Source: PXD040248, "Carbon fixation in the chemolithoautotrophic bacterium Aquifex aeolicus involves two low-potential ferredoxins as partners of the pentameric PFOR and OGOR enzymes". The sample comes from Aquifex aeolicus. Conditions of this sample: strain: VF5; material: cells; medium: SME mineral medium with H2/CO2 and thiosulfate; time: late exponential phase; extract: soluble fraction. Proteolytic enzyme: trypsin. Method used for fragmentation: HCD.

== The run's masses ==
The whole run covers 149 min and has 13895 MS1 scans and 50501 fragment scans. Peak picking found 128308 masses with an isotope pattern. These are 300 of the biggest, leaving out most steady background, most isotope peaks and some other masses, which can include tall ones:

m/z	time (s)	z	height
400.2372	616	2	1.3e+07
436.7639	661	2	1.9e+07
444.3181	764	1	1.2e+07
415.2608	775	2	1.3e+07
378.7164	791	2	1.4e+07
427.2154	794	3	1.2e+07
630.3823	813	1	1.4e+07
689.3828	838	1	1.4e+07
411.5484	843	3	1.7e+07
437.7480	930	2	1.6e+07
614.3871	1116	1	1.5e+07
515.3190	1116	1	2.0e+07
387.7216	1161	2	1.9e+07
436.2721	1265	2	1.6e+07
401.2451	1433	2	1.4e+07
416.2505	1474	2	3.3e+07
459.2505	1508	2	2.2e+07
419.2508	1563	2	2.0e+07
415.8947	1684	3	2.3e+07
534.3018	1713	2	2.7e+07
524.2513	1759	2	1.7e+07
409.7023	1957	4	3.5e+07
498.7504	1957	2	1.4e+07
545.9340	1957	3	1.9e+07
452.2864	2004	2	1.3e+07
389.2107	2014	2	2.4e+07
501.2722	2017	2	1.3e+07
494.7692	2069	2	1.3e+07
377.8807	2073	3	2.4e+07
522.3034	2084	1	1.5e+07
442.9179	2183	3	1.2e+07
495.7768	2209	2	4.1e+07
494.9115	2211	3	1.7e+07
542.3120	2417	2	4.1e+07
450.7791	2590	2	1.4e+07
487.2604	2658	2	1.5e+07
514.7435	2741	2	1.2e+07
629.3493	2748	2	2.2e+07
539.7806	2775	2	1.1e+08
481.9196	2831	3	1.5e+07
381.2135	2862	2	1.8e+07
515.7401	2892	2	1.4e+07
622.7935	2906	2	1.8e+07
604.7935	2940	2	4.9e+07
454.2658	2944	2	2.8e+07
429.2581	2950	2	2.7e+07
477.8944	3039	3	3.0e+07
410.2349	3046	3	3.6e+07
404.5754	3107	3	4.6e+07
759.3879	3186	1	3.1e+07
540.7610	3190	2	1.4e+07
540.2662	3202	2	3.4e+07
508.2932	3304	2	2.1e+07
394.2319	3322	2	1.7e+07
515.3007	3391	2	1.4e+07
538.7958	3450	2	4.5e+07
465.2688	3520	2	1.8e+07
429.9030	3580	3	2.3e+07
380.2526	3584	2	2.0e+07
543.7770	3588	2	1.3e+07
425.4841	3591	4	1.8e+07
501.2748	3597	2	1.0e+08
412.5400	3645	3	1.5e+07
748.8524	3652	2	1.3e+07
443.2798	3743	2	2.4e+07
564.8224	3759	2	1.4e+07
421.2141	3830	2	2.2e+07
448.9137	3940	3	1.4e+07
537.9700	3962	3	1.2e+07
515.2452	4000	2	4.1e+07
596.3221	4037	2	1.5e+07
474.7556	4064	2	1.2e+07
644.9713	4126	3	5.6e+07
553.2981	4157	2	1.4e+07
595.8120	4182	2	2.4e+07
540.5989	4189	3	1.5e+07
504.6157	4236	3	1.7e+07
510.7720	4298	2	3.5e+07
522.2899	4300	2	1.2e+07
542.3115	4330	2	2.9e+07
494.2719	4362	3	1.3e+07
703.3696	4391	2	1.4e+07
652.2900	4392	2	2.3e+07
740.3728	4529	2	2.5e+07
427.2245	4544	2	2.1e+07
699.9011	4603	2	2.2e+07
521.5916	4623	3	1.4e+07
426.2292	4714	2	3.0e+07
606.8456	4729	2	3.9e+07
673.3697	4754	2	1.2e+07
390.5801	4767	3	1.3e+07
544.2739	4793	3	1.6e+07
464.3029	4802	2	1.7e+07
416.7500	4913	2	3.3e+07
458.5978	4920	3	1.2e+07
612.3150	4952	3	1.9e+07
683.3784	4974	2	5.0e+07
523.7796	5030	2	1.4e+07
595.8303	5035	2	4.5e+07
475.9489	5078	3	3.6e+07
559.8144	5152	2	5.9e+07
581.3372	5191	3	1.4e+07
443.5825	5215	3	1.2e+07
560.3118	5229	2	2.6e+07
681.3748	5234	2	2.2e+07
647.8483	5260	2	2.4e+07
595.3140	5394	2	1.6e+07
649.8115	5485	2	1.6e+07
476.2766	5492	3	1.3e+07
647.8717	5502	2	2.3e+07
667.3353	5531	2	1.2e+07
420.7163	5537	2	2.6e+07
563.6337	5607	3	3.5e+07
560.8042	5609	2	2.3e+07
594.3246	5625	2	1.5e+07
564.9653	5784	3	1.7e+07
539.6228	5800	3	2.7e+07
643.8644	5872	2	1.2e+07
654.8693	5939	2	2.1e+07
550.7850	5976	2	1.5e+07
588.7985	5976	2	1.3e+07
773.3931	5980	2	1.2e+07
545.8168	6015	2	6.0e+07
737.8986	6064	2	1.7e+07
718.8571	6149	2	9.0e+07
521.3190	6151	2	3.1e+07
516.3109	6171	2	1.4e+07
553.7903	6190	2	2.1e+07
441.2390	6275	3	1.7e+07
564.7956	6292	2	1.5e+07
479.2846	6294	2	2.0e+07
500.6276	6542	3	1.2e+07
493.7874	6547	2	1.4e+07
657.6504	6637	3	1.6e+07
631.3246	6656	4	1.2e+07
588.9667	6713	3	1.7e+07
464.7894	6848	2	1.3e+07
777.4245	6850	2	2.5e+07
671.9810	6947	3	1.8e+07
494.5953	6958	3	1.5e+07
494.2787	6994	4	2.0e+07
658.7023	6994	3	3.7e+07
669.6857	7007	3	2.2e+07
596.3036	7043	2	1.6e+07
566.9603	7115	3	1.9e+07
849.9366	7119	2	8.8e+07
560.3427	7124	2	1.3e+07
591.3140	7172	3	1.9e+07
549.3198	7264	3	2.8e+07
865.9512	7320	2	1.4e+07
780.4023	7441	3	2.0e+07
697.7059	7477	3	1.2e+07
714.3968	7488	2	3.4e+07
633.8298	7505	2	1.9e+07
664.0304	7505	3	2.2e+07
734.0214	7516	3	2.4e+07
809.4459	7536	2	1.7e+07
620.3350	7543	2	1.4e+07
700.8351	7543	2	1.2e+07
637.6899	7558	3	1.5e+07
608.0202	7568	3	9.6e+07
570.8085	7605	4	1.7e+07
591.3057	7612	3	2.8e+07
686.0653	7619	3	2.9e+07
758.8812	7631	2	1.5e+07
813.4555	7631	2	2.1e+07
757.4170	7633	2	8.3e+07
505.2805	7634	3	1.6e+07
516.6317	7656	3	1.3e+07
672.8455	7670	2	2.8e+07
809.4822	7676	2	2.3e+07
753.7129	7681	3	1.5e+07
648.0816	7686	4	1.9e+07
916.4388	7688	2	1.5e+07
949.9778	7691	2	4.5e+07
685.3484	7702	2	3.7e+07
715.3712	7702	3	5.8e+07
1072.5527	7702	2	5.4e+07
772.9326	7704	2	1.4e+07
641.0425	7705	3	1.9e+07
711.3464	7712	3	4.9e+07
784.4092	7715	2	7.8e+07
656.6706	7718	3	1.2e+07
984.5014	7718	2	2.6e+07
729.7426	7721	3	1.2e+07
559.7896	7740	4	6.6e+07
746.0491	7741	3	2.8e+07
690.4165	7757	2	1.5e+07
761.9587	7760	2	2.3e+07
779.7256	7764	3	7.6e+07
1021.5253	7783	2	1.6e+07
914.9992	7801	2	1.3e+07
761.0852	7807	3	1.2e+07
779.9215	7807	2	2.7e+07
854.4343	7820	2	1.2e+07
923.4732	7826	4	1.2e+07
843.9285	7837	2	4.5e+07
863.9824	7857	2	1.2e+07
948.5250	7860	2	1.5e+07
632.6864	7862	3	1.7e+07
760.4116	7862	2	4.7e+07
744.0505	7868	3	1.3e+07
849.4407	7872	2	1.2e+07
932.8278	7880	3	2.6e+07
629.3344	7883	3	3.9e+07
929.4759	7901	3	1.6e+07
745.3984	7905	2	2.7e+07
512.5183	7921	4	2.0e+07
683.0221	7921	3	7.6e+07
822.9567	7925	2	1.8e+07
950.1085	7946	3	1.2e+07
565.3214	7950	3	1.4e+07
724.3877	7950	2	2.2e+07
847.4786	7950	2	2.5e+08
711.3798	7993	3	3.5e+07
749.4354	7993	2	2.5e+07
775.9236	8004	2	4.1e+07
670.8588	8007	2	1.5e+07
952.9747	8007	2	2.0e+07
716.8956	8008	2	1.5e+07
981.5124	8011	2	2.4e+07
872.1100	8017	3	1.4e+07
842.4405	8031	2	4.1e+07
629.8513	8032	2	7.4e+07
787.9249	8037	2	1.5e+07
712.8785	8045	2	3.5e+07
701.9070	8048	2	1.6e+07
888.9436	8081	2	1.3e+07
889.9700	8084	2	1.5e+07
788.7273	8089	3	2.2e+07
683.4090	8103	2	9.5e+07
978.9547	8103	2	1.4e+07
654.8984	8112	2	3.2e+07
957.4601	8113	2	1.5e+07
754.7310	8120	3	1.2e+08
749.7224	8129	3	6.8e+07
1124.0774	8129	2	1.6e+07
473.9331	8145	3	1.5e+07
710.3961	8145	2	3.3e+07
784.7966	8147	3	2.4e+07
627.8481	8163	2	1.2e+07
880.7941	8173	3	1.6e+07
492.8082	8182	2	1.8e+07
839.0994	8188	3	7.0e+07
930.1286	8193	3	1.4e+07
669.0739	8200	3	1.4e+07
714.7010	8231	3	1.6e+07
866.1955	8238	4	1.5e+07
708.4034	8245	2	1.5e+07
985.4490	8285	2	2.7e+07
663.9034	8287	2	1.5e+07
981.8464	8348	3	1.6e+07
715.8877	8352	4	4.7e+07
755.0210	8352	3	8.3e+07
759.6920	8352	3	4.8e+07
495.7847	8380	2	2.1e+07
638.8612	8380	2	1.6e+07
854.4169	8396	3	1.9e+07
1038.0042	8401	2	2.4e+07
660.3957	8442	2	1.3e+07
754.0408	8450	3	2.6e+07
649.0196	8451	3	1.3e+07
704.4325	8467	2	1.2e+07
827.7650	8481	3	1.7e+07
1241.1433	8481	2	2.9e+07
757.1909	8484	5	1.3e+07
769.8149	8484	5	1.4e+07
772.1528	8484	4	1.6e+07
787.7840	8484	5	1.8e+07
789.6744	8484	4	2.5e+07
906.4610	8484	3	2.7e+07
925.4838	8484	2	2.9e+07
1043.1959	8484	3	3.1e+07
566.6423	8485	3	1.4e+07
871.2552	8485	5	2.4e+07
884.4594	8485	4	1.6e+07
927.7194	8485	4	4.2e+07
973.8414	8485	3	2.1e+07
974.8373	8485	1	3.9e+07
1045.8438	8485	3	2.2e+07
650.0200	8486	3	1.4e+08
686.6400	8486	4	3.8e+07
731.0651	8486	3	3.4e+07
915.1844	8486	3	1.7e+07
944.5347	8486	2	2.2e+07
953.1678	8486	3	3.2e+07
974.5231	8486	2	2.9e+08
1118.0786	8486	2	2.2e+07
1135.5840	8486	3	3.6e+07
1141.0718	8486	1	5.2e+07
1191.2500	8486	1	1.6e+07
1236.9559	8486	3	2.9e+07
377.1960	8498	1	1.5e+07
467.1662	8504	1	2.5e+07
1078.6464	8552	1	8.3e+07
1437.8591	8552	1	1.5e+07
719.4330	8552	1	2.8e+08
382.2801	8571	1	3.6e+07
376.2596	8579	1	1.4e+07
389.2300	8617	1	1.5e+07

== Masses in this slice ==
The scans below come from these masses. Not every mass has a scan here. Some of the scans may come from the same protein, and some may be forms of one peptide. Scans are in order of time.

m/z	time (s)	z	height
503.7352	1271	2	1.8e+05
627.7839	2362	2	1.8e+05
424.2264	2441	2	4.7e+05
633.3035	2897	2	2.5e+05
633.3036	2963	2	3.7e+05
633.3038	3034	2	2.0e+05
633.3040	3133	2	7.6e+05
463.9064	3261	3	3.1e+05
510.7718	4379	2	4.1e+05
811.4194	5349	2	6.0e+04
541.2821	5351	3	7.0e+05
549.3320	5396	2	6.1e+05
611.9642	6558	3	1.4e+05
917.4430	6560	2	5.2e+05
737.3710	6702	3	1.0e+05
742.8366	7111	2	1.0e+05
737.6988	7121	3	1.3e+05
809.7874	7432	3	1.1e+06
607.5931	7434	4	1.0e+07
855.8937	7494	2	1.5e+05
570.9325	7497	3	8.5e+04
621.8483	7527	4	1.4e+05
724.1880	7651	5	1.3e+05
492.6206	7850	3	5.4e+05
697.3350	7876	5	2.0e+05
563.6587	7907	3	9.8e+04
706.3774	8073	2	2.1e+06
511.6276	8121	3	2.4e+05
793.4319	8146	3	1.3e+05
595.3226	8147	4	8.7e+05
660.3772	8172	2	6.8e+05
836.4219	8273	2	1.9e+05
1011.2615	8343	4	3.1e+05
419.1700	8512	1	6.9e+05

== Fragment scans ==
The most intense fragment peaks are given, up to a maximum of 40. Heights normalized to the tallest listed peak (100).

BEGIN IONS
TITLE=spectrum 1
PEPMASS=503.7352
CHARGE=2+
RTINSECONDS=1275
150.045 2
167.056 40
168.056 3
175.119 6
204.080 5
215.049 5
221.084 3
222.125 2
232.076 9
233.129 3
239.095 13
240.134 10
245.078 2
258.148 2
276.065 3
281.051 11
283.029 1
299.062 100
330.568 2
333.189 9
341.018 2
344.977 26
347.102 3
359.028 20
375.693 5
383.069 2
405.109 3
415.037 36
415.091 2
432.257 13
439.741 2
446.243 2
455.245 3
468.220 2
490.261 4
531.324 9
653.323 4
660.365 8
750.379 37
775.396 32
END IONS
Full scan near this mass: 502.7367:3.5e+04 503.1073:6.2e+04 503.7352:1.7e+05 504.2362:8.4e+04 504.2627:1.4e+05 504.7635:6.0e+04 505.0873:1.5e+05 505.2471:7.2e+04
Rank 1: AC(cam)DEVVGTR
Probability correct: 0.99
Protein: NADH dehydrogenase I chain G (nuoG, O66748)
Assignments: y1 at 175.119 | a2 at 204.080 | b2 at 232.076 | y3 at 333.189 | b3 at 347.102 | internal C(cam)DE at 405.109 | y4 at 432.257 | y8++ at 468.220 | y5 at 531.324 | y6 at 660.365 | y7 at 775.396

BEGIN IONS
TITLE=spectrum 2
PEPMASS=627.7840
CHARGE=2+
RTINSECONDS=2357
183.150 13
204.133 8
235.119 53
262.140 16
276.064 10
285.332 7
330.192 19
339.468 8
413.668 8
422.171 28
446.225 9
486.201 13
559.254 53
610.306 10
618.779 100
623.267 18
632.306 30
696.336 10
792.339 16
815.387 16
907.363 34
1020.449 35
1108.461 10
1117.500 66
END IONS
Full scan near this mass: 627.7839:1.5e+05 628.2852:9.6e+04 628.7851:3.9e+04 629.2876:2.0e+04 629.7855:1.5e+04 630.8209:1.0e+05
Rank 1: HPLDC(cam)PIC(cam)DK
Probability correct: 0.99
Protein: NADH dehydrogenase I chain G (nuoG, O66748)
Assignments: b2 at 235.119 | y2 at 262.140 | internal DC(cam) at 276.064 | b3-H2O at 330.192 | y3 at 422.171 | internal PLDC(cam) at 486.201 | y9++ at 559.254 | prec-H2O++ at 618.779 | b5 at 623.267 | y5 at 632.306 | internal PLDC(cam)PI at 696.336 | y6 at 792.339 | b7-H2O at 815.387 | y7 at 907.363 | y8 at 1020.449 | b9 at 1108.461 | y9 at 1117.500

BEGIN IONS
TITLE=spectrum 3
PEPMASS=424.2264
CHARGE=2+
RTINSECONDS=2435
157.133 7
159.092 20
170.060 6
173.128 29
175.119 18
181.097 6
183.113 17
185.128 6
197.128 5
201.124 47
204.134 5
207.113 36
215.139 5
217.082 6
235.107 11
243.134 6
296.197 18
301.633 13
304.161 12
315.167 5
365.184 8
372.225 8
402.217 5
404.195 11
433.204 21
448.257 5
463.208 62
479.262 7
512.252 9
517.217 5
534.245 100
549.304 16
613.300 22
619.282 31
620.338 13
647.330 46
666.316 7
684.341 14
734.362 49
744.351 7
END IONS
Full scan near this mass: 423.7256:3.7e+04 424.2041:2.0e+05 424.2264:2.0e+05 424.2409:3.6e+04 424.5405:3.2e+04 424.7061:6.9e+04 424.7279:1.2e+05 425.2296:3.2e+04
Rank 1: LSIAGAC(cam)R
Probability correct: 0.99
Protein: NADH dehydrogenase I chain G (nuoG, O66748)
Assignments: internal IA-CO at 157.133 | a2 at 173.128 | y1 at 175.119 | b2-H2O at 183.113 | internal IA at 185.128 | b2 at 201.124 | b3-H2O at 296.197 | y4 at 463.208 | y5-NH3 at 517.217 | y5 at 534.245 | y6 at 647.330 | y7 at 734.362
Likely co-fragmented peptide: YATFM(ox)AK, 2+, precursor 424.20. Ions: b2 at 235.107 | y3 at 365.184 | y4 at 512.252 | y5 at 613.300 | y6 at 684.341

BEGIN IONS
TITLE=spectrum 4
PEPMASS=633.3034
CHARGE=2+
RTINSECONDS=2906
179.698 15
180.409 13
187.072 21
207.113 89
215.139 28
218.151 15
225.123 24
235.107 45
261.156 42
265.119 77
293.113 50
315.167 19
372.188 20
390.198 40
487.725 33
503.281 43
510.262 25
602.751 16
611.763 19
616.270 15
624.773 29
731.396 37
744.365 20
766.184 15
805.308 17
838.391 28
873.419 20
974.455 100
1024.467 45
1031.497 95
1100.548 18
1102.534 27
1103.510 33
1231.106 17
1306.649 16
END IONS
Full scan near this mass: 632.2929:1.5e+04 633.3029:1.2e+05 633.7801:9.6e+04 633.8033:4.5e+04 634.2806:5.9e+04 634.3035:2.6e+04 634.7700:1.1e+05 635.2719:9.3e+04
Rank 1: YAGNEVEIE(cam)GK
Probability correct: 0.45
Close rivals: YAGNEVEIEGK(cam), 0.20
The site of the modification is ambiguous.
Protein: Co-chaperonin GroES (groES, O67942), if the peptide is right
Assignments for the first candidate: a2 at 207.113 | b2 at 235.107 | y3-H2O at 372.188 | y3 at 390.198 | y4 at 503.281 | b6-H2O at 616.270 | y6 at 731.396 | y9 at 1031.497 | y10 at 1102.534

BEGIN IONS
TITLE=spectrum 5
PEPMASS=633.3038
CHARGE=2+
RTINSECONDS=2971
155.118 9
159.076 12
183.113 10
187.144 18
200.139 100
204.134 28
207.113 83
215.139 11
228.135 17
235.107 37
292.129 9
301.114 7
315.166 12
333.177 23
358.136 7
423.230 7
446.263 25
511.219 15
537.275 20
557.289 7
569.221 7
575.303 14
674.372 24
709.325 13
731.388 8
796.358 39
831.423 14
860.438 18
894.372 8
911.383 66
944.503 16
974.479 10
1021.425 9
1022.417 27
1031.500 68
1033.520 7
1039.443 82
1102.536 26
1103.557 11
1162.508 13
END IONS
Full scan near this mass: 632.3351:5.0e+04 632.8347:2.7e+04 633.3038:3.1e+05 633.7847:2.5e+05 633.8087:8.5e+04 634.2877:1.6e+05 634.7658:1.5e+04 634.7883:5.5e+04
Rank 1: YAGNE(cam)VEIEGK
Probability correct: 0.75
Protein: Co-chaperonin GroES (groES, O67942), if the peptide is right
Assignments: y2 at 204.134 | a2 at 207.113 | b2 at 235.107 | b3 at 292.129 | internal NE(cam) at 301.114 | y3-H2O at 315.166 | y3 at 333.177 | internal GNE(cam) at 358.136 | y4 at 446.263 | y5-H2O at 557.289 | y5 at 575.303 | y6 at 674.372 | y7 at 860.438 | y8 at 974.479 | y9 at 1031.500 | y10 at 1102.536

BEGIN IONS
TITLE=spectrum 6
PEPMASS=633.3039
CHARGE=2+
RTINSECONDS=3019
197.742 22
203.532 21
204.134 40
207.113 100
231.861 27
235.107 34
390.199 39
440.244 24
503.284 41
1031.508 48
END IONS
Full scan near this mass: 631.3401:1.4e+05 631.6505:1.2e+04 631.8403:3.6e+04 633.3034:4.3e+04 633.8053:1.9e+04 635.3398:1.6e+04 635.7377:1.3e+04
Rank 1: YAGNEVEIE(cam)GK
Probability correct: 0.40
Protein: Co-chaperonin GroES (groES, O67942), if the peptide is right
Assignments: y2 at 204.134 | a2 at 207.113 | b2 at 235.107 | y3 at 390.199 | y4 at 503.284 | y9 at 1031.508

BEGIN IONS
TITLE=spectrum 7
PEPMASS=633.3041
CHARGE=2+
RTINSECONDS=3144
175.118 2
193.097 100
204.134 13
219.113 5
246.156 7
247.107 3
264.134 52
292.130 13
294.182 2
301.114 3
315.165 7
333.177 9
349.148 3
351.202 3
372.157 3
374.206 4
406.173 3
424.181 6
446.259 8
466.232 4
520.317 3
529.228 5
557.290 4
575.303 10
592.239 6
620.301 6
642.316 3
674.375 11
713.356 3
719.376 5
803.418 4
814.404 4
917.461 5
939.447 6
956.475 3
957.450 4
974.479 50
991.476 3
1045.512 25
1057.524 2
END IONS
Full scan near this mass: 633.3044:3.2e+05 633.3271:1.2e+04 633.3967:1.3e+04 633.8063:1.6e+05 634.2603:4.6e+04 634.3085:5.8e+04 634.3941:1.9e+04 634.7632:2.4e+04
Rank 1: (cam)-YAGNEVEIEGK
Probability correct: 0.80
Protein: Co-chaperonin GroES (groES, O67942), if the peptide is right
Assignments: a1 at 193.097 | y2 at 204.134 | a2 at 264.134 | b2 at 292.130 | internal GNE at 301.114 | y3-H2O at 315.165 | y3 at 333.177 | b3 at 349.148 | y4 at 446.259 | y5-H2O at 557.290 | y5 at 575.303 | b5 at 592.239 | y6 at 674.375 | y7 at 803.418 | y8 at 917.461 | y9-H2O at 956.475 | y9-NH3 at 957.450 | y9 at 974.479 | y10 at 1045.512

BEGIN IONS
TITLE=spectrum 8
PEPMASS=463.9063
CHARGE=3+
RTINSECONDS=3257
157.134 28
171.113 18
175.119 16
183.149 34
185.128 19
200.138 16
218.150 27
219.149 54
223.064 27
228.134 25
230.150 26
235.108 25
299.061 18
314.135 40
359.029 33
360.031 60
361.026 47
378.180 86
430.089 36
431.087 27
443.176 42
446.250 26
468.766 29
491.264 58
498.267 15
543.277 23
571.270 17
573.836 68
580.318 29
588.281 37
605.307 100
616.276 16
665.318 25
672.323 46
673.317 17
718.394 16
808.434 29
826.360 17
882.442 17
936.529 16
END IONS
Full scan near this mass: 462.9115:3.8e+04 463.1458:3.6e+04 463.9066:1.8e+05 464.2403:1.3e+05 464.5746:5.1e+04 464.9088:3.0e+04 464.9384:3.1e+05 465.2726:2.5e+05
Rank 1: TKPTDELNIC(cam)AK
Probability correct: 0.99
Protein: NADH dehydrogenase I chain G (nuoG, O66748)
Assignments: y2-H2O at 200.138 | y2 at 218.150 | b2 at 230.150 | internal PTD at 314.135 | y3 at 378.180 | internal PTDE at 443.176 | y4 at 491.264 | b5 at 543.277 | y5-NH3 at 588.281 | y5 at 605.307 | b6 at 672.323 | y6 at 718.394

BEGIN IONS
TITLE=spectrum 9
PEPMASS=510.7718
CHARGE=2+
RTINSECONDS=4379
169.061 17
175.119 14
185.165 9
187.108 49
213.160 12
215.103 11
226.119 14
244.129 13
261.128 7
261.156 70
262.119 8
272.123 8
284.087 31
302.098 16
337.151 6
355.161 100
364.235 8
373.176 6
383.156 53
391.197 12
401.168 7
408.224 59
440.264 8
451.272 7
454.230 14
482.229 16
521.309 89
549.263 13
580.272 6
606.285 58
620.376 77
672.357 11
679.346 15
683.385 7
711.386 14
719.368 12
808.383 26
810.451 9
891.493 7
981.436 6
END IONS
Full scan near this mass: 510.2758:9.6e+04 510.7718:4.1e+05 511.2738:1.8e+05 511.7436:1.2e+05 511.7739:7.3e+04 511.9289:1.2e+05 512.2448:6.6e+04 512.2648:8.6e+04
Rank 1: EGDVVLFNK
Probability correct: 0.99
Protein: Co-chaperonin GroES (groES, O67942)
Assignments: b2-H2O at 169.061 | internal VL-CO at 185.165 | internal DV-CO at 187.108 | internal VL at 213.160 | internal DV at 215.103 | y2-NH3 at 244.129 | y2 at 261.156 | internal FN at 262.119 | internal GDV at 272.123 | b3-H2O at 284.087 | b3 at 302.098 | b4-H2O at 383.156 | y3-NH3 at 391.197 | b4 at 401.168 | y3 at 408.224 | b5-H2O at 482.229 | y4 at 521.309 | y5 at 620.376 | y8 at 891.493

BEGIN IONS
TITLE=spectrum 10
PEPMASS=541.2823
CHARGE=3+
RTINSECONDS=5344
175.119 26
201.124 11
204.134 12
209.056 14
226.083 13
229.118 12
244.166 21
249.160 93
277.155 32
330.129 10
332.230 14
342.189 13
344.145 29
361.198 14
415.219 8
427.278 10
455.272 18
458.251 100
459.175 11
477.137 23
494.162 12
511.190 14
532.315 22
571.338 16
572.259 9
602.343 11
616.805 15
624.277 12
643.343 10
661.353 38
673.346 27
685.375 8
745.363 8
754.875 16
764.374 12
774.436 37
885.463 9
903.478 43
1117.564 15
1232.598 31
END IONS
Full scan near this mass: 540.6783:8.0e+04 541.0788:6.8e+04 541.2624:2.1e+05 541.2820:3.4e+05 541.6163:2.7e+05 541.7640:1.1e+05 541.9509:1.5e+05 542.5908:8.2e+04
Rank 1: IYIDDVEIEAEKGK
Probability correct: 0.99
Protein: NADH dehydrogenase I chain G (nuoG, O66748)
Assignments: internal ID-CO at 201.124 | y2 at 204.134 | internal ID at 229.118 | a2 at 249.160 | b2 at 277.155 | internal DDV at 330.129 | y3 at 332.230 | internal IDD at 344.145 | internal DDVE at 459.175 | y5 at 532.315 | y11++ at 616.805 | y6-H2O at 643.343 | y6 at 661.353 | y12++ at 673.346 | y13++ at 754.875 | y7 at 774.436 | y8-H2O at 885.463 | y8 at 903.478 | y10 at 1117.564 | y11 at 1232.598

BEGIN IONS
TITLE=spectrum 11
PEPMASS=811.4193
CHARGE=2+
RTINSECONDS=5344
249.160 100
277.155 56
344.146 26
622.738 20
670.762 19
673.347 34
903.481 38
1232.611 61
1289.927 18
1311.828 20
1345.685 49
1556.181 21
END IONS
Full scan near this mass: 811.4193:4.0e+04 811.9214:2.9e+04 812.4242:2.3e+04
The same neutral mass as scan 10, in a different charge state and at about the same time. The peaks in common include that scan's b2, y8, y11 and y12++.
Rank 1: IYIDDVEIEAEKGK
Probability correct: 0.60
Protein: NADH dehydrogenase I chain G (nuoG, O66748), if the peptide is right
Assignments: a2 at 249.160 | b2 at 277.155 | internal IDD at 344.146 | y12++ at 673.347 | y8 at 903.481 | y11 at 1232.611 | y12 at 1345.685

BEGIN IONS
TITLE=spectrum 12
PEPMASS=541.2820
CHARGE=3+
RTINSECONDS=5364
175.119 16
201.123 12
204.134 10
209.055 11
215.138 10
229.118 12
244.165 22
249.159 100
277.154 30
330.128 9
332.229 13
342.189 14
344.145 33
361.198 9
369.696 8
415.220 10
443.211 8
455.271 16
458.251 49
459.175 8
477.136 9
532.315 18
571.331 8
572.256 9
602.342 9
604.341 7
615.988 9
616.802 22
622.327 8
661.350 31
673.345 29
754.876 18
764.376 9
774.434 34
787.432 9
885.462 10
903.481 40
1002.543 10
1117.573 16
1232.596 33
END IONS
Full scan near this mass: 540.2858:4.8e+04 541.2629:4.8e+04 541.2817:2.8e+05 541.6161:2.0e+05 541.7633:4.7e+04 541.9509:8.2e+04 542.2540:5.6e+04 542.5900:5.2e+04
Same precursor as scan 10 and at about the same time. Recurring here: that scan's y6, y7, y8, y10, y11, y11++, y12++ and y13++.
Rank 1: IYIDDVEIEAEKGK
Probability correct: 0.99
Protein: NADH dehydrogenase I chain G (nuoG, O66748)
Assignments: internal ID-CO at 201.123 | y2 at 204.134 | internal ID at 229.118 | a2 at 249.159 | b2 at 277.154 | internal DDV at 330.128 | y3 at 332.229 | internal IDD at 344.145 | internal IDDV at 443.211 | internal DDVE at 459.175 | y11++ at 616.802 | y6 at 661.350 | y12++ at 673.345 | y13++ at 754.876 | y7 at 774.434 | y8-H2O at 885.462 | y8 at 903.481 | y9 at 1002.543 | y10 at 1117.573 | y11 at 1232.596

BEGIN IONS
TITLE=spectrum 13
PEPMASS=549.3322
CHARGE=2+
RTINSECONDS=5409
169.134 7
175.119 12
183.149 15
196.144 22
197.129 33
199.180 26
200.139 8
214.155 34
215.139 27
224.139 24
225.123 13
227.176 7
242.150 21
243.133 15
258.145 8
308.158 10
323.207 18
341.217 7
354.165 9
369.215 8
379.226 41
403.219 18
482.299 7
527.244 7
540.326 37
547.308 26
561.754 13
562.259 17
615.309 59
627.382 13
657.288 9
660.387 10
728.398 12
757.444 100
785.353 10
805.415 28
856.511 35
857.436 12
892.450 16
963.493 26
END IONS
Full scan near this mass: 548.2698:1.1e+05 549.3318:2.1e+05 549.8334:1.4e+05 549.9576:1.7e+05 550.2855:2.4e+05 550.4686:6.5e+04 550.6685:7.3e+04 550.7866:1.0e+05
Rank 1: QIVPISALEK
Probability correct: 0.90
Protein: NADH dehydrogenase I chain G (nuoG, O66748)
Assignments: internal VP-CO at 169.134 | internal VP at 197.129 | a2 at 214.155 | internal LE-CO at 215.139 | b2-H2O at 224.139 | b2-NH3 at 225.123 | b2 at 242.150 | internal LE at 243.133 | y2-H2O at 258.145 | b3-H2O at 323.207 | b3 at 341.217 | internal PISA at 369.215 | y7++ at 379.226 | internal PISAL at 482.299 | prec-H2O++ at 540.326 | y5 at 547.308 | y6 at 660.387 | y7 at 757.444 | y8 at 856.511

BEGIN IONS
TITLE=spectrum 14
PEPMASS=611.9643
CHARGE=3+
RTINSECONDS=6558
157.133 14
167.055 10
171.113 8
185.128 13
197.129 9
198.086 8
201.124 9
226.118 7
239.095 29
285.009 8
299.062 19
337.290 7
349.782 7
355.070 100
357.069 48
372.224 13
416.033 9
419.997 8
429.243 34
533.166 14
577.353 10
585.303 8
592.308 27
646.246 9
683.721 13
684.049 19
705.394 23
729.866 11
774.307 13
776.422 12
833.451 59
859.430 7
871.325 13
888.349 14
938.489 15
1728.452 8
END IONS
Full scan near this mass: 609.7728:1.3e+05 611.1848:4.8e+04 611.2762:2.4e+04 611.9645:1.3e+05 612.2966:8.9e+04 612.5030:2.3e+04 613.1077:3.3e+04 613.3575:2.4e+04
Rank 1: AGEC(cam)DLQNLGAIYGPQK
Probability correct: 0.99
Protein: NADH dehydrogenase I chain G (nuoG, O66748)
Assignments: y3 at 372.224 | y4 at 429.243 | b5 at 533.166 | y5 at 592.308 | b6 at 646.246 | y6 at 705.394 | b7 at 774.307 | y7 at 776.422 | y8 at 833.451 | b8-NH3 at 871.325 | b8 at 888.349

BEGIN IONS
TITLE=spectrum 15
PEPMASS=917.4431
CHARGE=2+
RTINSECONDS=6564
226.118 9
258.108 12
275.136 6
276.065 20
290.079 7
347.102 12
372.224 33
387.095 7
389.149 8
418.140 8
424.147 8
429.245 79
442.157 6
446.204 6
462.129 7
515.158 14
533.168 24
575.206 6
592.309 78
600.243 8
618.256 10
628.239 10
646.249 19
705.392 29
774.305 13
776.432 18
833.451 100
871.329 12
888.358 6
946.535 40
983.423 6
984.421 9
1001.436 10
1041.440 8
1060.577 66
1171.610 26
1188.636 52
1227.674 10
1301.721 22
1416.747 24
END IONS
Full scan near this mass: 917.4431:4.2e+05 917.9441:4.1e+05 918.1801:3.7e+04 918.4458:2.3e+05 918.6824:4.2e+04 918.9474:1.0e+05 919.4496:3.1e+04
Same neutral mass as scan 14, in a different charge state and at about the same time. Shared peaks include that scan's b7, b8, y3, y4, y5, y6, y7 and y8.
Rank 1: AGEC(cam)DLQNLGAIYGPQK
Probability correct: 0.99
Protein: NADH dehydrogenase I chain G (nuoG, O66748)
Assignments: internal PQ at 226.118 | b3 at 258.108 | internal C(cam)D at 276.065 | internal EC(cam) at 290.079 | internal GEC(cam) at 347.102 | y3 at 372.224 | internal C(cam)DL at 389.149 | b4 at 418.140 | y4 at 429.245 | internal YGPQ at 446.204 | internal GEC(cam)D at 462.129 | b5-H2O at 515.158 | b5 at 533.168 | y5 at 592.309 | a6 at 618.256 | b6-H2O at 628.239 | b6 at 646.249 | y6 at 705.392 | b7 at 774.305 | y7 at 776.432 | y8 at 833.451 | b8-NH3 at 871.329 | b8 at 888.358 | y9 at 946.535 | b9-H2O at 983.423 | b9 at 1001.436 | y10 at 1060.577 | y11-NH3 at 1171.610 | y11 at 1188.636 | y12 at 1301.721 | y13 at 1416.747

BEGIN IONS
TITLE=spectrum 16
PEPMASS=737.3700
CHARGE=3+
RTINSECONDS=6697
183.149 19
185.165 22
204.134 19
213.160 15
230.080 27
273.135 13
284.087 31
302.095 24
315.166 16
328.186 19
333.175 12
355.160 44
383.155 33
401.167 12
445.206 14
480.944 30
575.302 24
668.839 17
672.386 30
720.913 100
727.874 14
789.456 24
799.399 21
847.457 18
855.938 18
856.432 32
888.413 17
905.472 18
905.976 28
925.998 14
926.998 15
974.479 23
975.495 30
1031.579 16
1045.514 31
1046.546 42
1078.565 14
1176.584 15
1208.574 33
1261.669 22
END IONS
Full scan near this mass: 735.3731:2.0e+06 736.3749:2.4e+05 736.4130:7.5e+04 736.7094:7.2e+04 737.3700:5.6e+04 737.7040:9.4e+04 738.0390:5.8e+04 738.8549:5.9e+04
Rank 1: EGDVVLFNKYAGNEVEIEGK
Probability correct: 0.99
Protein: Co-chaperonin GroES (groES, O67942)
Assignments: y2 at 204.134 | b3-H2O at 284.087 | b3 at 302.095 | y3-H2O at 315.166 | y3 at 333.175 | b4-H2O at 383.155 | b4 at 401.167 | y5 at 575.302 | y12++ at 668.839 | y14++ at 799.399 | y15++ at 855.938 | y15++ isotope at 856.432 | y16++ at 905.472 | y16++ isotope at 905.976 | y9 at 974.479 | y10 at 1045.514 | y11 at 1208.574

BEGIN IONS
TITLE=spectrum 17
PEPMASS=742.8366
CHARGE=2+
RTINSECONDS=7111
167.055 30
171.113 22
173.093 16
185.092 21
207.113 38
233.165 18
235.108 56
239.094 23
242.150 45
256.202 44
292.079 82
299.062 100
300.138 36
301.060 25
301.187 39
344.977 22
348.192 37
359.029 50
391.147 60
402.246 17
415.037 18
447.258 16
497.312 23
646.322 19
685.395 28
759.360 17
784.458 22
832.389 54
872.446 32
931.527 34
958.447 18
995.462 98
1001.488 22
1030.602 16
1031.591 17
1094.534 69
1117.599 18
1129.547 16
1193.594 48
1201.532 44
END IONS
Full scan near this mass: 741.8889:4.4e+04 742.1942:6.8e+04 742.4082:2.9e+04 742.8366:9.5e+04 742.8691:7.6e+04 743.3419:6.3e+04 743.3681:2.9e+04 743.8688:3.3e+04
Rank 1: MC(cam)VVYWEDINR
Probability correct: 0.99
Protein: NADH dehydrogenase I chain G (nuoG, O66748)
Assignments: b2 at 292.079 | b3 at 391.147 | y3 at 402.246 | y5 at 646.322 | y6 at 832.389 | y7 at 995.462 | y8 at 1094.534 | y9 at 1193.594

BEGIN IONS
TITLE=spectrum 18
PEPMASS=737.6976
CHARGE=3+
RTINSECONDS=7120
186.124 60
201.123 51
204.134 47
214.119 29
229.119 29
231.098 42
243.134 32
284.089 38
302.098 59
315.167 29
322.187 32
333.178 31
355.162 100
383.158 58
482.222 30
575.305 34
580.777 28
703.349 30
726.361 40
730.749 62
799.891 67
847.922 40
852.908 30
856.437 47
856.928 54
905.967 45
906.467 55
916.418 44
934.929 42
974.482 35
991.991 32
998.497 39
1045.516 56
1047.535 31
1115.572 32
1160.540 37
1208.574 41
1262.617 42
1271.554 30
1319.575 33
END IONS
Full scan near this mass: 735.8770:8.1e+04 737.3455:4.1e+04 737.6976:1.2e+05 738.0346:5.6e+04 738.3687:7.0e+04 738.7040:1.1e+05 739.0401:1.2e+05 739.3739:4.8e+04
Against scan 16, the neutral mass is about 0.98 Da heavier. Recurring here: that scan's b3, y2, y3, y5, y9, y10 and y11. Shifted by that mass, divided by the ion's charge: scan 16's y14++ to 799.891, y15++ to 856.437, y16++ to 905.967.
Rank 1: EGDVVLFN(deam)KYAGNEVEIEGK
Probability correct: 0.98
Protein: Co-chaperonin GroES (groES, O67942)
Assignments: y2-H2O at 186.124 | internal EV-CO at 201.123 | y2 at 204.134 | internal EV at 229.119 | internal EI at 243.134 | b3-H2O at 284.089 | b3 at 302.098 | y3-H2O at 315.167 | y3 at 333.178 | b4-H2O at 383.158 | b5-H2O at 482.222 | y5 at 575.305 | y13++ at 726.361 | y14++ at 799.891 | y15-NH3++ at 847.922 | y15++ at 856.437 | y16++ at 905.967 | y16++ isotope at 906.467 | y9 at 974.482 | y10 at 1045.516 | y11 at 1208.574

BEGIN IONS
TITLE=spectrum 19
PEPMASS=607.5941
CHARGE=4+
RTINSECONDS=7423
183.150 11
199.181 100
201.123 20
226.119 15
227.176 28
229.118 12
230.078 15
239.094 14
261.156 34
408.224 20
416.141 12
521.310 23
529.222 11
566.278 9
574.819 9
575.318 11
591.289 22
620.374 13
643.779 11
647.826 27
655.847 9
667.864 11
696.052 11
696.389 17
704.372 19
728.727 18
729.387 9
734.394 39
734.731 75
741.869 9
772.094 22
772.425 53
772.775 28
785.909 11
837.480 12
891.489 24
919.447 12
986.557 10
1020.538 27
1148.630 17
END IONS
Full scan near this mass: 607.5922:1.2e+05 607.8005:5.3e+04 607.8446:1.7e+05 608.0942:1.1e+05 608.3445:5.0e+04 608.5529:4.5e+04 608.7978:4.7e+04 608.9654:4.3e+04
Relative to scan 9, the neutral mass is about 1406.82 Da heavier. Recurring here: scan 9's y2, y3, y4, y5 and y8.
Rank 1: LLDNGELKPLSVKEGDVVLFNK
Probability correct: 0.99
Protein: Co-chaperonin GroES (groES, O67942)
Assignments: a2 at 199.181 | internal LS at 201.123 | b2 at 227.176 | internal LD at 229.118 | internal DN at 230.078 | y2 at 261.156 | y3 at 408.224 | internal DNGE at 416.141 | y4 at 521.310 | y10++ at 574.819 | y10++ isotope at 575.318 | y5 at 620.374 | y12++ at 667.864 | y19+++ at 696.052 | y19+++ isotope at 696.389 | y20+++ at 734.394 | y20+++ isotope at 734.731 | y21+++ at 772.094 | y21+++ isotope at 772.425 | y8 at 891.489 | y18++ at 986.557 | y9 at 1020.538 | y10 at 1148.630

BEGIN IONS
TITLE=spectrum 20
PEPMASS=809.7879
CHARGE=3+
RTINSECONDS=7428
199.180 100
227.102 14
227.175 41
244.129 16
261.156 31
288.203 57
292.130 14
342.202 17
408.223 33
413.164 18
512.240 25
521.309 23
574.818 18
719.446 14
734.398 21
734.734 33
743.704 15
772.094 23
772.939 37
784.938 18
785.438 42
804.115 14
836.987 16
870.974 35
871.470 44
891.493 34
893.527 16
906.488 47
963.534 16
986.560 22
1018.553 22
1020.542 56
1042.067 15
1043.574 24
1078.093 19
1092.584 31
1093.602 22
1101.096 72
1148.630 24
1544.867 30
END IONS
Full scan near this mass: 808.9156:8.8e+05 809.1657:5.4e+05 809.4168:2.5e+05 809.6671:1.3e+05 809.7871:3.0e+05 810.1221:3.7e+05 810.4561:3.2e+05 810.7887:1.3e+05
Same neutral mass as scan 19, in a different charge state and at about the same time. The peaks in common include that scan's y4, y8, y9, y10, y10++, y18++, y20+++ and y21+++.
Rank 1: LLDNGELKPLSVKEGDVVLFNK
Probability correct: 0.99
Protein: Co-chaperonin GroES (groES, O67942)
Assignments: a2 at 199.180 | b2 at 227.175 | y2-NH3 at 244.129 | y2 at 261.156 | b3 at 342.202 | y3 at 408.223 | y4 at 521.309 | y10++ at 574.818 | y6 at 719.446 | y20+++ at 734.398 | y20+++ isotope at 734.734 | y21+++ at 772.094 | y14++ at 772.939 | prec-NH3+++ at 804.115 | y15++ at 836.987 | y8 at 891.493 | y16++ at 893.527 | y18++ at 986.560 | y9 at 1020.542 | y19++ at 1043.574 | y20-NH3++ at 1092.584 | y20++ at 1101.096 | y10 at 1148.630 | y14 at 1544.867

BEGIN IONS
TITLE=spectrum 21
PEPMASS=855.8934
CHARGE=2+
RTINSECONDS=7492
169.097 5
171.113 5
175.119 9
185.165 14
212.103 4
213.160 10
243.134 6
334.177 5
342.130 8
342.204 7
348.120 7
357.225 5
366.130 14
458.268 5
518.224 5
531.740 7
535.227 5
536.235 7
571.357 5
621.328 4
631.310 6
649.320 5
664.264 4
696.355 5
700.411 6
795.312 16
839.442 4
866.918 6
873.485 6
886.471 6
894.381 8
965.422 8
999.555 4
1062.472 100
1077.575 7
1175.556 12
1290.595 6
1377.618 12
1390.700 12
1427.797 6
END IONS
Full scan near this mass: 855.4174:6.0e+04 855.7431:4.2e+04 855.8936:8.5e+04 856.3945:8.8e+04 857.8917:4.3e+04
Rank 1: GIYSDLPAVMEAC(cam)ER
Probability correct: 0.99
Protein: NADH dehydrogenase I chain G (nuoG, O66748)
Assignments: internal PA at 169.097 | b2 at 171.113 | y1 at 175.119 | b3 at 334.177 | internal YSD-H2O at 348.120 | internal YSD at 366.130 | b5-H2O at 518.224 | y9++ at 531.740 | y4 at 535.227 | b5 at 536.235 | a6 at 621.328 | b6-H2O at 631.310 | b6 at 649.320 | y6 at 795.312 | y7 at 894.381 | y8 at 965.422 | y9 at 1062.472 | y10 at 1175.556 | y11 at 1290.595 | y12 at 1377.618

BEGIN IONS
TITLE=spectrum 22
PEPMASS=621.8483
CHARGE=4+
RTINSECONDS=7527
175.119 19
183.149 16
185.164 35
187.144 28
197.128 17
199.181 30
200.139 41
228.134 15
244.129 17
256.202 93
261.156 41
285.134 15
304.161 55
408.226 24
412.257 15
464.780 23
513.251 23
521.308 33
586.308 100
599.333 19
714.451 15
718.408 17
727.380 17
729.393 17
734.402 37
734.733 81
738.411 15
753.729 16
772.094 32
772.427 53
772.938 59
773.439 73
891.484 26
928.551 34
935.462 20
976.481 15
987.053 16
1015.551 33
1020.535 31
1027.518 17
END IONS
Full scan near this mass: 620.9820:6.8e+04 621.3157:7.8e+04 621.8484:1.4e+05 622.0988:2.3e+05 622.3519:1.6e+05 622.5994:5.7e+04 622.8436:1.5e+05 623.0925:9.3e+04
Rank 1: (cam)-LLDNGELKPLSVKEGDVVLFNK
Probability correct: 0.20
Close rivals: LLD(cam)NGELKPLSVKEGDVVLFNK, 0.10; LLDNGE(cam)LKPLSVKEGDVVLFNK, 0.05
The site of the modification is ambiguous.
Protein: Co-chaperonin GroES (groES, O67942), if the peptide is right
Assignments for the first candidate: y2-NH3 at 244.129 | a2 at 256.202 | y2 at 261.156 | y3 at 408.226 | y4 at 521.308 | y20+++ at 734.402 | y20+++ isotope at 734.733 | y21+++ at 772.094 | y21+++ isotope at 772.427 | y14++ at 772.938 | y14++ isotope at 773.439 | y9 at 1020.535

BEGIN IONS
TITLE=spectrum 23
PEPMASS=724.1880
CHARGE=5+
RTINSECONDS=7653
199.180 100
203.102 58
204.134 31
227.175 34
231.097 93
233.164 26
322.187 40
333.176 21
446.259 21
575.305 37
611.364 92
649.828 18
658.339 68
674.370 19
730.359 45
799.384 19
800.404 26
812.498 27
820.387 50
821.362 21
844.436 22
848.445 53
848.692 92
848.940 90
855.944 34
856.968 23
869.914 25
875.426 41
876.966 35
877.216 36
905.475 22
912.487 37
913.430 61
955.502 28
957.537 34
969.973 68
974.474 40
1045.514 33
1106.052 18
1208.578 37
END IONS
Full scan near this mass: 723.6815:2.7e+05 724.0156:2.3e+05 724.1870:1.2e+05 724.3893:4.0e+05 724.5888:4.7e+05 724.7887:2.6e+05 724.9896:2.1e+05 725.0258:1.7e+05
Compared with scan 16, the neutral mass is about 1406.82 Da heavier. Recurring here: that scan's y2, y3, y5, y9, y10, y11, y15++ and y16++.
Rank 1: LLDNGELKPLSVKEGDVVLFNKYAGNEVEIEGK
Probability correct: 0.90
Protein: Co-chaperonin GroES (groES, O67942)
Assignments: a2 at 199.180 | y2 at 204.134 | b2 at 227.175 | y3 at 333.176 | y4 at 446.259 | y5 at 575.305 | y6 at 674.370 | y15++ at 855.944 | y16++ at 905.475 | y9 at 974.474 | y10 at 1045.514 | y11 at 1208.578

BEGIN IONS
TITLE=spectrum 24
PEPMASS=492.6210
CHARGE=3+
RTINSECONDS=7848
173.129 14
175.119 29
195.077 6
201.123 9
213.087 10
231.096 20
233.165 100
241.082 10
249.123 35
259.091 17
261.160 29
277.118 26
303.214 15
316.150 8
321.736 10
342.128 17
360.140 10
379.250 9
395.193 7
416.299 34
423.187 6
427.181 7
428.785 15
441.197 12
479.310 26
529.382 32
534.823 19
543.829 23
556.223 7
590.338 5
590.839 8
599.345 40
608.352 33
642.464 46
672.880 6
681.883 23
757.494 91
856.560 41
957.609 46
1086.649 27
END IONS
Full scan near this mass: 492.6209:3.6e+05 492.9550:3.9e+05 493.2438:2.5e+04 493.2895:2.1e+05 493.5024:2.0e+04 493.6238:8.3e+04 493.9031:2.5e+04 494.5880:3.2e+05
Rank 1: LFEETVDLLLKR
Probability correct: 0.99
Protein: ATP phosphoribosyltransferase (hisG, O67543)
Assignments: internal TV-CO at 173.129 | y1 at 175.119 | internal TV at 201.123 | internal ET-H2O at 213.087 | internal ET at 231.096 | a2 at 233.165 | internal EE-H2O at 241.082 | internal FE-CO at 249.123 | internal EE at 259.091 | b2 at 261.160 | internal FE at 277.118 | y2 at 303.214 | internal TVD at 316.150 | y5++ at 321.736 | internal EET-H2O at 342.128 | internal EET at 360.140 | y6++ at 379.250 | y3 at 416.299 | y7++ at 428.785 | y8++ at 479.310 | y4 at 529.382 | y9-H2O++ at 534.823 | y9++ at 543.829 | y10-H2O++ at 599.345 | y10++ at 608.352 | y5 at 642.464 | y11-H2O++ at 672.880 | y11++ at 681.883 | y6 at 757.494 | y7 at 856.560 | y8 at 957.609 | y9 at 1086.649

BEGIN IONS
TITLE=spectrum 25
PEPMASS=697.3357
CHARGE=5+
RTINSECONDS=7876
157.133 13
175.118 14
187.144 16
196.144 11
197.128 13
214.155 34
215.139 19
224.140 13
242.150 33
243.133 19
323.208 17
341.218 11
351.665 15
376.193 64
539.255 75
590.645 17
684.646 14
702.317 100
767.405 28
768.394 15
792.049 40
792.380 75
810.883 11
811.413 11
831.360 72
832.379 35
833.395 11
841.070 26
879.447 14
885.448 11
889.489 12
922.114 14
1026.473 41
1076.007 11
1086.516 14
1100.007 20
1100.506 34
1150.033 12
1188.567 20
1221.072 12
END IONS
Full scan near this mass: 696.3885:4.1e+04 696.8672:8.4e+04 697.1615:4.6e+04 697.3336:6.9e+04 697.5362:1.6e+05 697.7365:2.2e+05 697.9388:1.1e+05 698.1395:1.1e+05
Rank 1: QIVPISALEKEREEHDWESDFLEYYSNR
Probability correct: 0.90
Protein: NADH dehydrogenase I chain G (nuoG, O66748)
Assignments: y1 at 175.118 | internal VP at 197.128 | a2 at 214.155 | internal LE-CO at 215.139 | b2-H2O at 224.140 | b2 at 242.150 | internal LE at 243.133 | b3-H2O at 323.208 | b3 at 341.218 | y5++ at 351.665 | y3 at 376.193 | y4 at 539.255 | y5 at 702.317 | y6 at 831.360

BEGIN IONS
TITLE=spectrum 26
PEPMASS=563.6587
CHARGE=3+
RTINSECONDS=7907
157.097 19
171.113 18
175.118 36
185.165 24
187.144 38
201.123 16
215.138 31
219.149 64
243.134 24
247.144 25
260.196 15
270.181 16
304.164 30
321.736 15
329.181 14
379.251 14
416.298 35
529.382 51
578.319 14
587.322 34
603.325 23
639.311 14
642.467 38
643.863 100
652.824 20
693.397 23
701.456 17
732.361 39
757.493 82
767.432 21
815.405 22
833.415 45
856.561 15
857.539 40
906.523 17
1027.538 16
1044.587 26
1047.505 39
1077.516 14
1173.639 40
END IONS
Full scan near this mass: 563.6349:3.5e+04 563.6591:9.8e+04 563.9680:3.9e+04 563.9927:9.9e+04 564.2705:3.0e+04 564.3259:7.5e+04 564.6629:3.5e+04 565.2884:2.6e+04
Compared with scan 24, the neutral mass is about 213.11 Da heavier. Recurring here: scan 24's y1, y3, y4, y5, y5++, y6, y6++ and y7.
Rank 1: GRLFEETVDLLLKR
Probability correct: 0.99
Protein: ATP phosphoribosyltransferase (hisG, O67543)
Assignments: y1 at 175.118 | y5++ at 321.736 | y6++ at 379.251 | y3 at 416.298 | y4 at 529.382 | b5 at 603.325 | y5 at 642.467 | b6 at 732.361 | y6 at 757.493 | b7-H2O at 815.405 | b7 at 833.415 | y7 at 856.561 | b9 at 1047.505

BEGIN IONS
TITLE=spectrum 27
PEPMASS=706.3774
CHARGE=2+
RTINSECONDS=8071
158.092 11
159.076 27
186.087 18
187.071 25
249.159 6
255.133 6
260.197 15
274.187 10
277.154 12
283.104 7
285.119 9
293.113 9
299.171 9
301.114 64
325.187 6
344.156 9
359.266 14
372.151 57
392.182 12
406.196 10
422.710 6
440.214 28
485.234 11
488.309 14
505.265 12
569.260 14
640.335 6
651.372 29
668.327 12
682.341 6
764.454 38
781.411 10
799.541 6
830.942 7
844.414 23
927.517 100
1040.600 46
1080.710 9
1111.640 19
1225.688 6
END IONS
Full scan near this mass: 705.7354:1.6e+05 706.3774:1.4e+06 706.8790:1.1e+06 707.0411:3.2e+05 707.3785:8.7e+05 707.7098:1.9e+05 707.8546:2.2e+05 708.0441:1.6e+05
Rank 1: DANALYLYEVLK
Probability correct: 0.99
Protein: NADH dehydrogenase I chain G (nuoG, O66748)
Assignments: internal AN-CO at 158.092 | a2 at 159.076 | internal AN at 186.087 | b2 at 187.071 | internal LY-CO at 249.159 | y2 at 260.197 | internal LY at 277.154 | b3-H2O at 283.104 | internal YE at 293.113 | internal NAL at 299.171 | b3 at 301.114 | a4 at 344.156 | y3 at 359.266 | b4 at 372.151 | internal YEV at 392.182 | internal LYE at 406.196 | internal YLY at 440.214 | b5 at 485.234 | y4 at 488.309 | internal LYEV at 505.265 | internal YLYE at 569.260 | y5 at 651.372 | y6 at 764.454 | y7 at 927.517 | y8 at 1040.600 | y9 at 1111.640 | y10 at 1225.688

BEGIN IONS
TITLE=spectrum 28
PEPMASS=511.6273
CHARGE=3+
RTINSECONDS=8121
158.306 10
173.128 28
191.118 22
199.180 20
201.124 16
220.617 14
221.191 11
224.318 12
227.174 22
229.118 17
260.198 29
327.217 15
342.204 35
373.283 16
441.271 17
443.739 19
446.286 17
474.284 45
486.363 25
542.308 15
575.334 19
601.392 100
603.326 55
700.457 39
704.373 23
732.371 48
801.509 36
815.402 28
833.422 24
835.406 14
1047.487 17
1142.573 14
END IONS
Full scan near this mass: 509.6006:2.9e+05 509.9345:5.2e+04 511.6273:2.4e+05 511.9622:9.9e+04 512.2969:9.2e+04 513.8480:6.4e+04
Relative to scan 26, the neutral mass is about 156.09 Da lighter. Shared peaks include that scan's b5, b6 and b7. Shifted by that mass: that scan's y3 to 260.198 (y2 here), y4 to 373.283 (y3 here), y5 to 486.363 (y4 here), y6 to 601.392 (y5 here), y7 to 700.457 (y6 here).
Rank 1: GRLFEETVDLLLK
Probability correct: 0.99
Protein: ATP phosphoribosyltransferase (hisG, O67543)
Assignments: internal TV-CO at 173.128 | internal LL-CO at 199.180 | internal TV at 201.124 | internal LL at 227.174 | internal DL at 229.118 | y2 at 260.198 | b3 at 327.217 | internal DLL at 342.204 | y3 at 373.283 | internal VDLL at 441.271 | a4 at 446.286 | b4 at 474.284 | y4 at 486.363 | a5 at 575.334 | y5 at 601.392 | b5 at 603.326 | y6 at 700.457 | a6 at 704.373 | b6 at 732.371 | y7 at 801.509 | b7-H2O at 815.402 | b7 at 833.422 | b10-H2O at 1142.573

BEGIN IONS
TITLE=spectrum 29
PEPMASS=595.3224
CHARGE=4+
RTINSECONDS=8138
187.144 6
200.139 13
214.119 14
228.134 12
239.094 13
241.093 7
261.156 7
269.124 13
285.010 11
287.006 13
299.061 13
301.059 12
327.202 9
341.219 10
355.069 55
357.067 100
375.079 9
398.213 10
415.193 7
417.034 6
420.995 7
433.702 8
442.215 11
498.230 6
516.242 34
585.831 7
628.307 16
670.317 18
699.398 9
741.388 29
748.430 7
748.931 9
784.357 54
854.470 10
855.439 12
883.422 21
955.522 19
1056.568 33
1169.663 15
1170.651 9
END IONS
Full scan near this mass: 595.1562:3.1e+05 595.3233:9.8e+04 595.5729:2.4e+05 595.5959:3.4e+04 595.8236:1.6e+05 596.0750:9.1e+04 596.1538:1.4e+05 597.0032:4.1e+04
Rank 1: REETPGNVVNLLTTILTEHGGK
Probability correct: 0.99
Protein: NADH dehydrogenase I chain G (nuoG, O66748)
Assignments: internal NL-CO at 200.139 | internal NV at 214.119 | internal NL at 228.134 | y3 at 261.156 | b2-NH3 at 269.124 | internal VNL at 327.202 | internal NLL at 341.219 | y4 at 398.213 | b3 at 415.193 | b8-NH3++ at 433.702 | b8++ at 442.215 | b4-H2O at 498.230 | b4 at 516.242 | y6 at 628.307 | b6 at 670.317 | y7 at 741.388 | y14++ at 748.430 | y14++ isotope at 748.931 | b7 at 784.357 | y8 at 854.470 | b8 at 883.422 | y9 at 955.522 | y10 at 1056.568 | y11 at 1169.663

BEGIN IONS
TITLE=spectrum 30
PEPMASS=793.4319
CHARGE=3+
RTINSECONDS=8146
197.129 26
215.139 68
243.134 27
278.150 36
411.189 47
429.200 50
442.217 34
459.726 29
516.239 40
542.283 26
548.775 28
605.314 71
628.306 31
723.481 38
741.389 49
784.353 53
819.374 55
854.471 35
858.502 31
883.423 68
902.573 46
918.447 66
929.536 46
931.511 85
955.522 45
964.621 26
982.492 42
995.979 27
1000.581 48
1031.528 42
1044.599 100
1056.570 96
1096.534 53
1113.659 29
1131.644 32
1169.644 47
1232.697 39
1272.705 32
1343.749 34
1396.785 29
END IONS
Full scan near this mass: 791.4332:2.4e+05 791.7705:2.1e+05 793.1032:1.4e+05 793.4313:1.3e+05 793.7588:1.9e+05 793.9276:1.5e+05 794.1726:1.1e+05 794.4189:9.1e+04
The same neutral mass as scan 29, in a different charge state and at about the same time. The peaks in common include that scan's b8, b8++, y6, y7, y8, y9, y10 and y11.
Rank 1: REETPGNVVNLLTTILTEHGGK
Probability correct: 0.90
Protein: NADH dehydrogenase I chain G (nuoG, O66748)
Assignments: b8++ at 442.217 | b4 at 516.239 | b10++ at 548.775 | b11++ at 605.314 | y6 at 628.306 | y7 at 741.389 | b7 at 784.353 | y8 at 854.471 | b8 at 883.423 | y9 at 955.522 | b9 at 982.492 | y10 at 1056.570 | b10 at 1096.534 | y11 at 1169.644 | y13 at 1396.785
Likely co-fragmented peptide: NHPEINNVLLTGGDPLILATFK, 3+, precursor 792.77. Ions: b7 at 819.374 | y8 at 902.573 | b8 at 918.447 | b9 at 1031.528 | y11 at 1131.644

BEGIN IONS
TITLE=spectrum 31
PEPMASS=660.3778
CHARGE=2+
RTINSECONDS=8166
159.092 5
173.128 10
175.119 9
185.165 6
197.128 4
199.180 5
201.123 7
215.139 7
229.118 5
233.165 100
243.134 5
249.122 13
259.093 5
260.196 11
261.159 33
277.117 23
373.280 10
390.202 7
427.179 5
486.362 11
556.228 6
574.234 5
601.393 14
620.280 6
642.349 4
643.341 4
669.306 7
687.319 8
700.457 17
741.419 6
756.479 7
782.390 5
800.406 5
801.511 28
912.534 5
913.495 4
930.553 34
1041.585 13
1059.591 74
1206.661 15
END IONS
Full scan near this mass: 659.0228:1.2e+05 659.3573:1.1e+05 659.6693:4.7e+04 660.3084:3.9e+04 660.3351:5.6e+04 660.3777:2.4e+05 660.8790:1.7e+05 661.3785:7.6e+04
Against scan 24, the neutral mass is about 156.10 Da lighter. Shared peaks include that scan's b2. Shifted by that mass: that scan's y3 to 260.196 (y2 here), y4 to 373.280 (y3 here), y5 to 486.362 (y4 here), y6 to 601.393 (y5 here), y7 to 700.457 (y6 here).
Rank 1: LFEETVDLLLK
Probability correct: 0.99
Protein: ATP phosphoribosyltransferase (hisG, O67543)
Assignments: internal TV-CO at 173.128 | internal TV at 201.123 | internal DL at 229.118 | a2 at 233.165 | internal FE-CO at 249.122 | internal EE at 259.093 | y2 at 260.196 | b2 at 261.159 | internal FE at 277.117 | y3 at 373.280 | b3 at 390.202 | y4 at 486.362 | y5 at 601.393 | y6 at 700.457 | y7 at 801.511 | y8-H2O at 912.534 | y8 at 930.553 | y9-H2O at 1041.585 | y9 at 1059.591 | y10 at 1206.661

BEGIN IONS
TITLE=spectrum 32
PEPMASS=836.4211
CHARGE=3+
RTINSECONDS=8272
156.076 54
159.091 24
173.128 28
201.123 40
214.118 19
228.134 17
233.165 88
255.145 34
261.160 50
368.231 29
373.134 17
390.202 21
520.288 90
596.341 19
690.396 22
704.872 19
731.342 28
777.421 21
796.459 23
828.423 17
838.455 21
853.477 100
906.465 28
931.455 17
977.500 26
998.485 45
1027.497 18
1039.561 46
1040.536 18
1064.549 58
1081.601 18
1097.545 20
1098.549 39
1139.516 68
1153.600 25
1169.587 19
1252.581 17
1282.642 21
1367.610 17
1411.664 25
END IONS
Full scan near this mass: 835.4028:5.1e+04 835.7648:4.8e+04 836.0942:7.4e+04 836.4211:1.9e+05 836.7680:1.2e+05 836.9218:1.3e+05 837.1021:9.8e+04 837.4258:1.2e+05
Rank 1: TVLQVALEN(deam)GIDIPYFC(cam)YHPR picked at isotope +1
Probability correct: 0.55
Protein: NADH dehydrogenase I chain G (nuoG, O66748), if the peptide is right
Assignments: a2 at 173.128 | b2 at 201.123 | y2-NH3 at 255.145 | y8 at 1139.516 | y9 at 1252.581 | y10 at 1367.610

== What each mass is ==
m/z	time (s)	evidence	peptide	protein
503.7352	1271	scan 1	AC(cam)DEVVGTR	nuoG
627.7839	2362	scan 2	HPLDC(cam)PIC(cam)DK	nuoG
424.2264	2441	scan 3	LSIAGAC(cam)R	nuoG
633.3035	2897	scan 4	YAGNEVEIE(cam)GK (only a guess)	groES, if the peptide is right
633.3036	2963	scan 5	YAGNE(cam)VEIEGK (uncertain)	groES, if the peptide is right
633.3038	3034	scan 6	YAGNEVEIE(cam)GK (only a guess)	groES, if the peptide is right
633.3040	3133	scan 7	(cam)-YAGNEVEIEGK (uncertain)	groES, if the peptide is right
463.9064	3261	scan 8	TKPTDELNIC(cam)AK	nuoG
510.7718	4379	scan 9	EGDVVLFNK	groES
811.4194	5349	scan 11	IYIDDVEIEAEKGK (uncertain)	nuoG, if the peptide is right
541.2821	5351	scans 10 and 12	IYIDDVEIEAEKGK	nuoG
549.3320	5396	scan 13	QIVPISALEK	nuoG
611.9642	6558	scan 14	AGEC(cam)DLQNLGAIYGPQK	nuoG
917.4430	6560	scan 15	AGEC(cam)DLQNLGAIYGPQK	nuoG
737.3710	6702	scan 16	EGDVVLFNKYAGNEVEIEGK	groES
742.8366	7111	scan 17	MC(cam)VVYWEDINR	nuoG
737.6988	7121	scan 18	EGDVVLFN(deam)KYAGNEVEIEGK	groES
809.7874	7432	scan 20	LLDNGELKPLSVKEGDVVLFNK	groES
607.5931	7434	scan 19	LLDNGELKPLSVKEGDVVLFNK	groES
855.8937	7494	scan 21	GIYSDLPAVMEAC(cam)ER	nuoG
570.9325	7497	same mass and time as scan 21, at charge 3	GIYSDLPAVMEAC(cam)ER	nuoG
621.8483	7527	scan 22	(cam)-LLDNGELKPLSVKEGDVVLFNK (only a guess)	groES, if the peptide is right
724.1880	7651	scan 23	LLDNGELKPLSVKEGDVVLFNKYAGNEVEIEGK	groES
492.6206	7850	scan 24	LFEETVDLLLKR	hisG
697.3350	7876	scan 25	QIVPISALEKEREEHDWESDFLEYYSNR	nuoG
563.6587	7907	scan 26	GRLFEETVDLLLKR	hisG
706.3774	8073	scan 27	DANALYLYEVLK	nuoG
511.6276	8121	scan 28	GRLFEETVDLLLK	hisG
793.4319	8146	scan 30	REETPGNVVNLLTTILTEHGGK	nuoG
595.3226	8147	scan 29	REETPGNVVNLLTTILTEHGGK	nuoG
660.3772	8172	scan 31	LFEETVDLLLK	hisG
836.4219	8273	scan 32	TVLQVALEN(deam)GIDIPYFC(cam)YHPR picked at isotope +1 (uncertain)	nuoG, if the peptide is right
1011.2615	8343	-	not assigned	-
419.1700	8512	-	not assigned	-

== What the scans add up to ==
- Scans 1, 2, 3, 8, 10, 12, 13, 14, 15, 17, 21, 25, 27, 29 and 30: 12 peptides of NADH dehydrogenase I chain G (nuoG, O66748). These scans cover residues 7-20, 42-60, 99-153, 163-171, 259-270, 291-312 and 460-486 of its 632 residues. Scans 11 and 32 may belong here too.
- Scans 9, 16, 18, 19, 20 and 23: 4 peptides of Co-chaperonin GroES (groES, O67942). These scans cover residues 49-81 of its 122 residues. Scans 4, 5, 6, 7 and 22 may belong here too.
- Scans 24, 26, 28 and 31: 4 peptides of ATP phosphoribosyltransferase (hisG, O67543). These scans cover residues 9-22 of its 214 residues.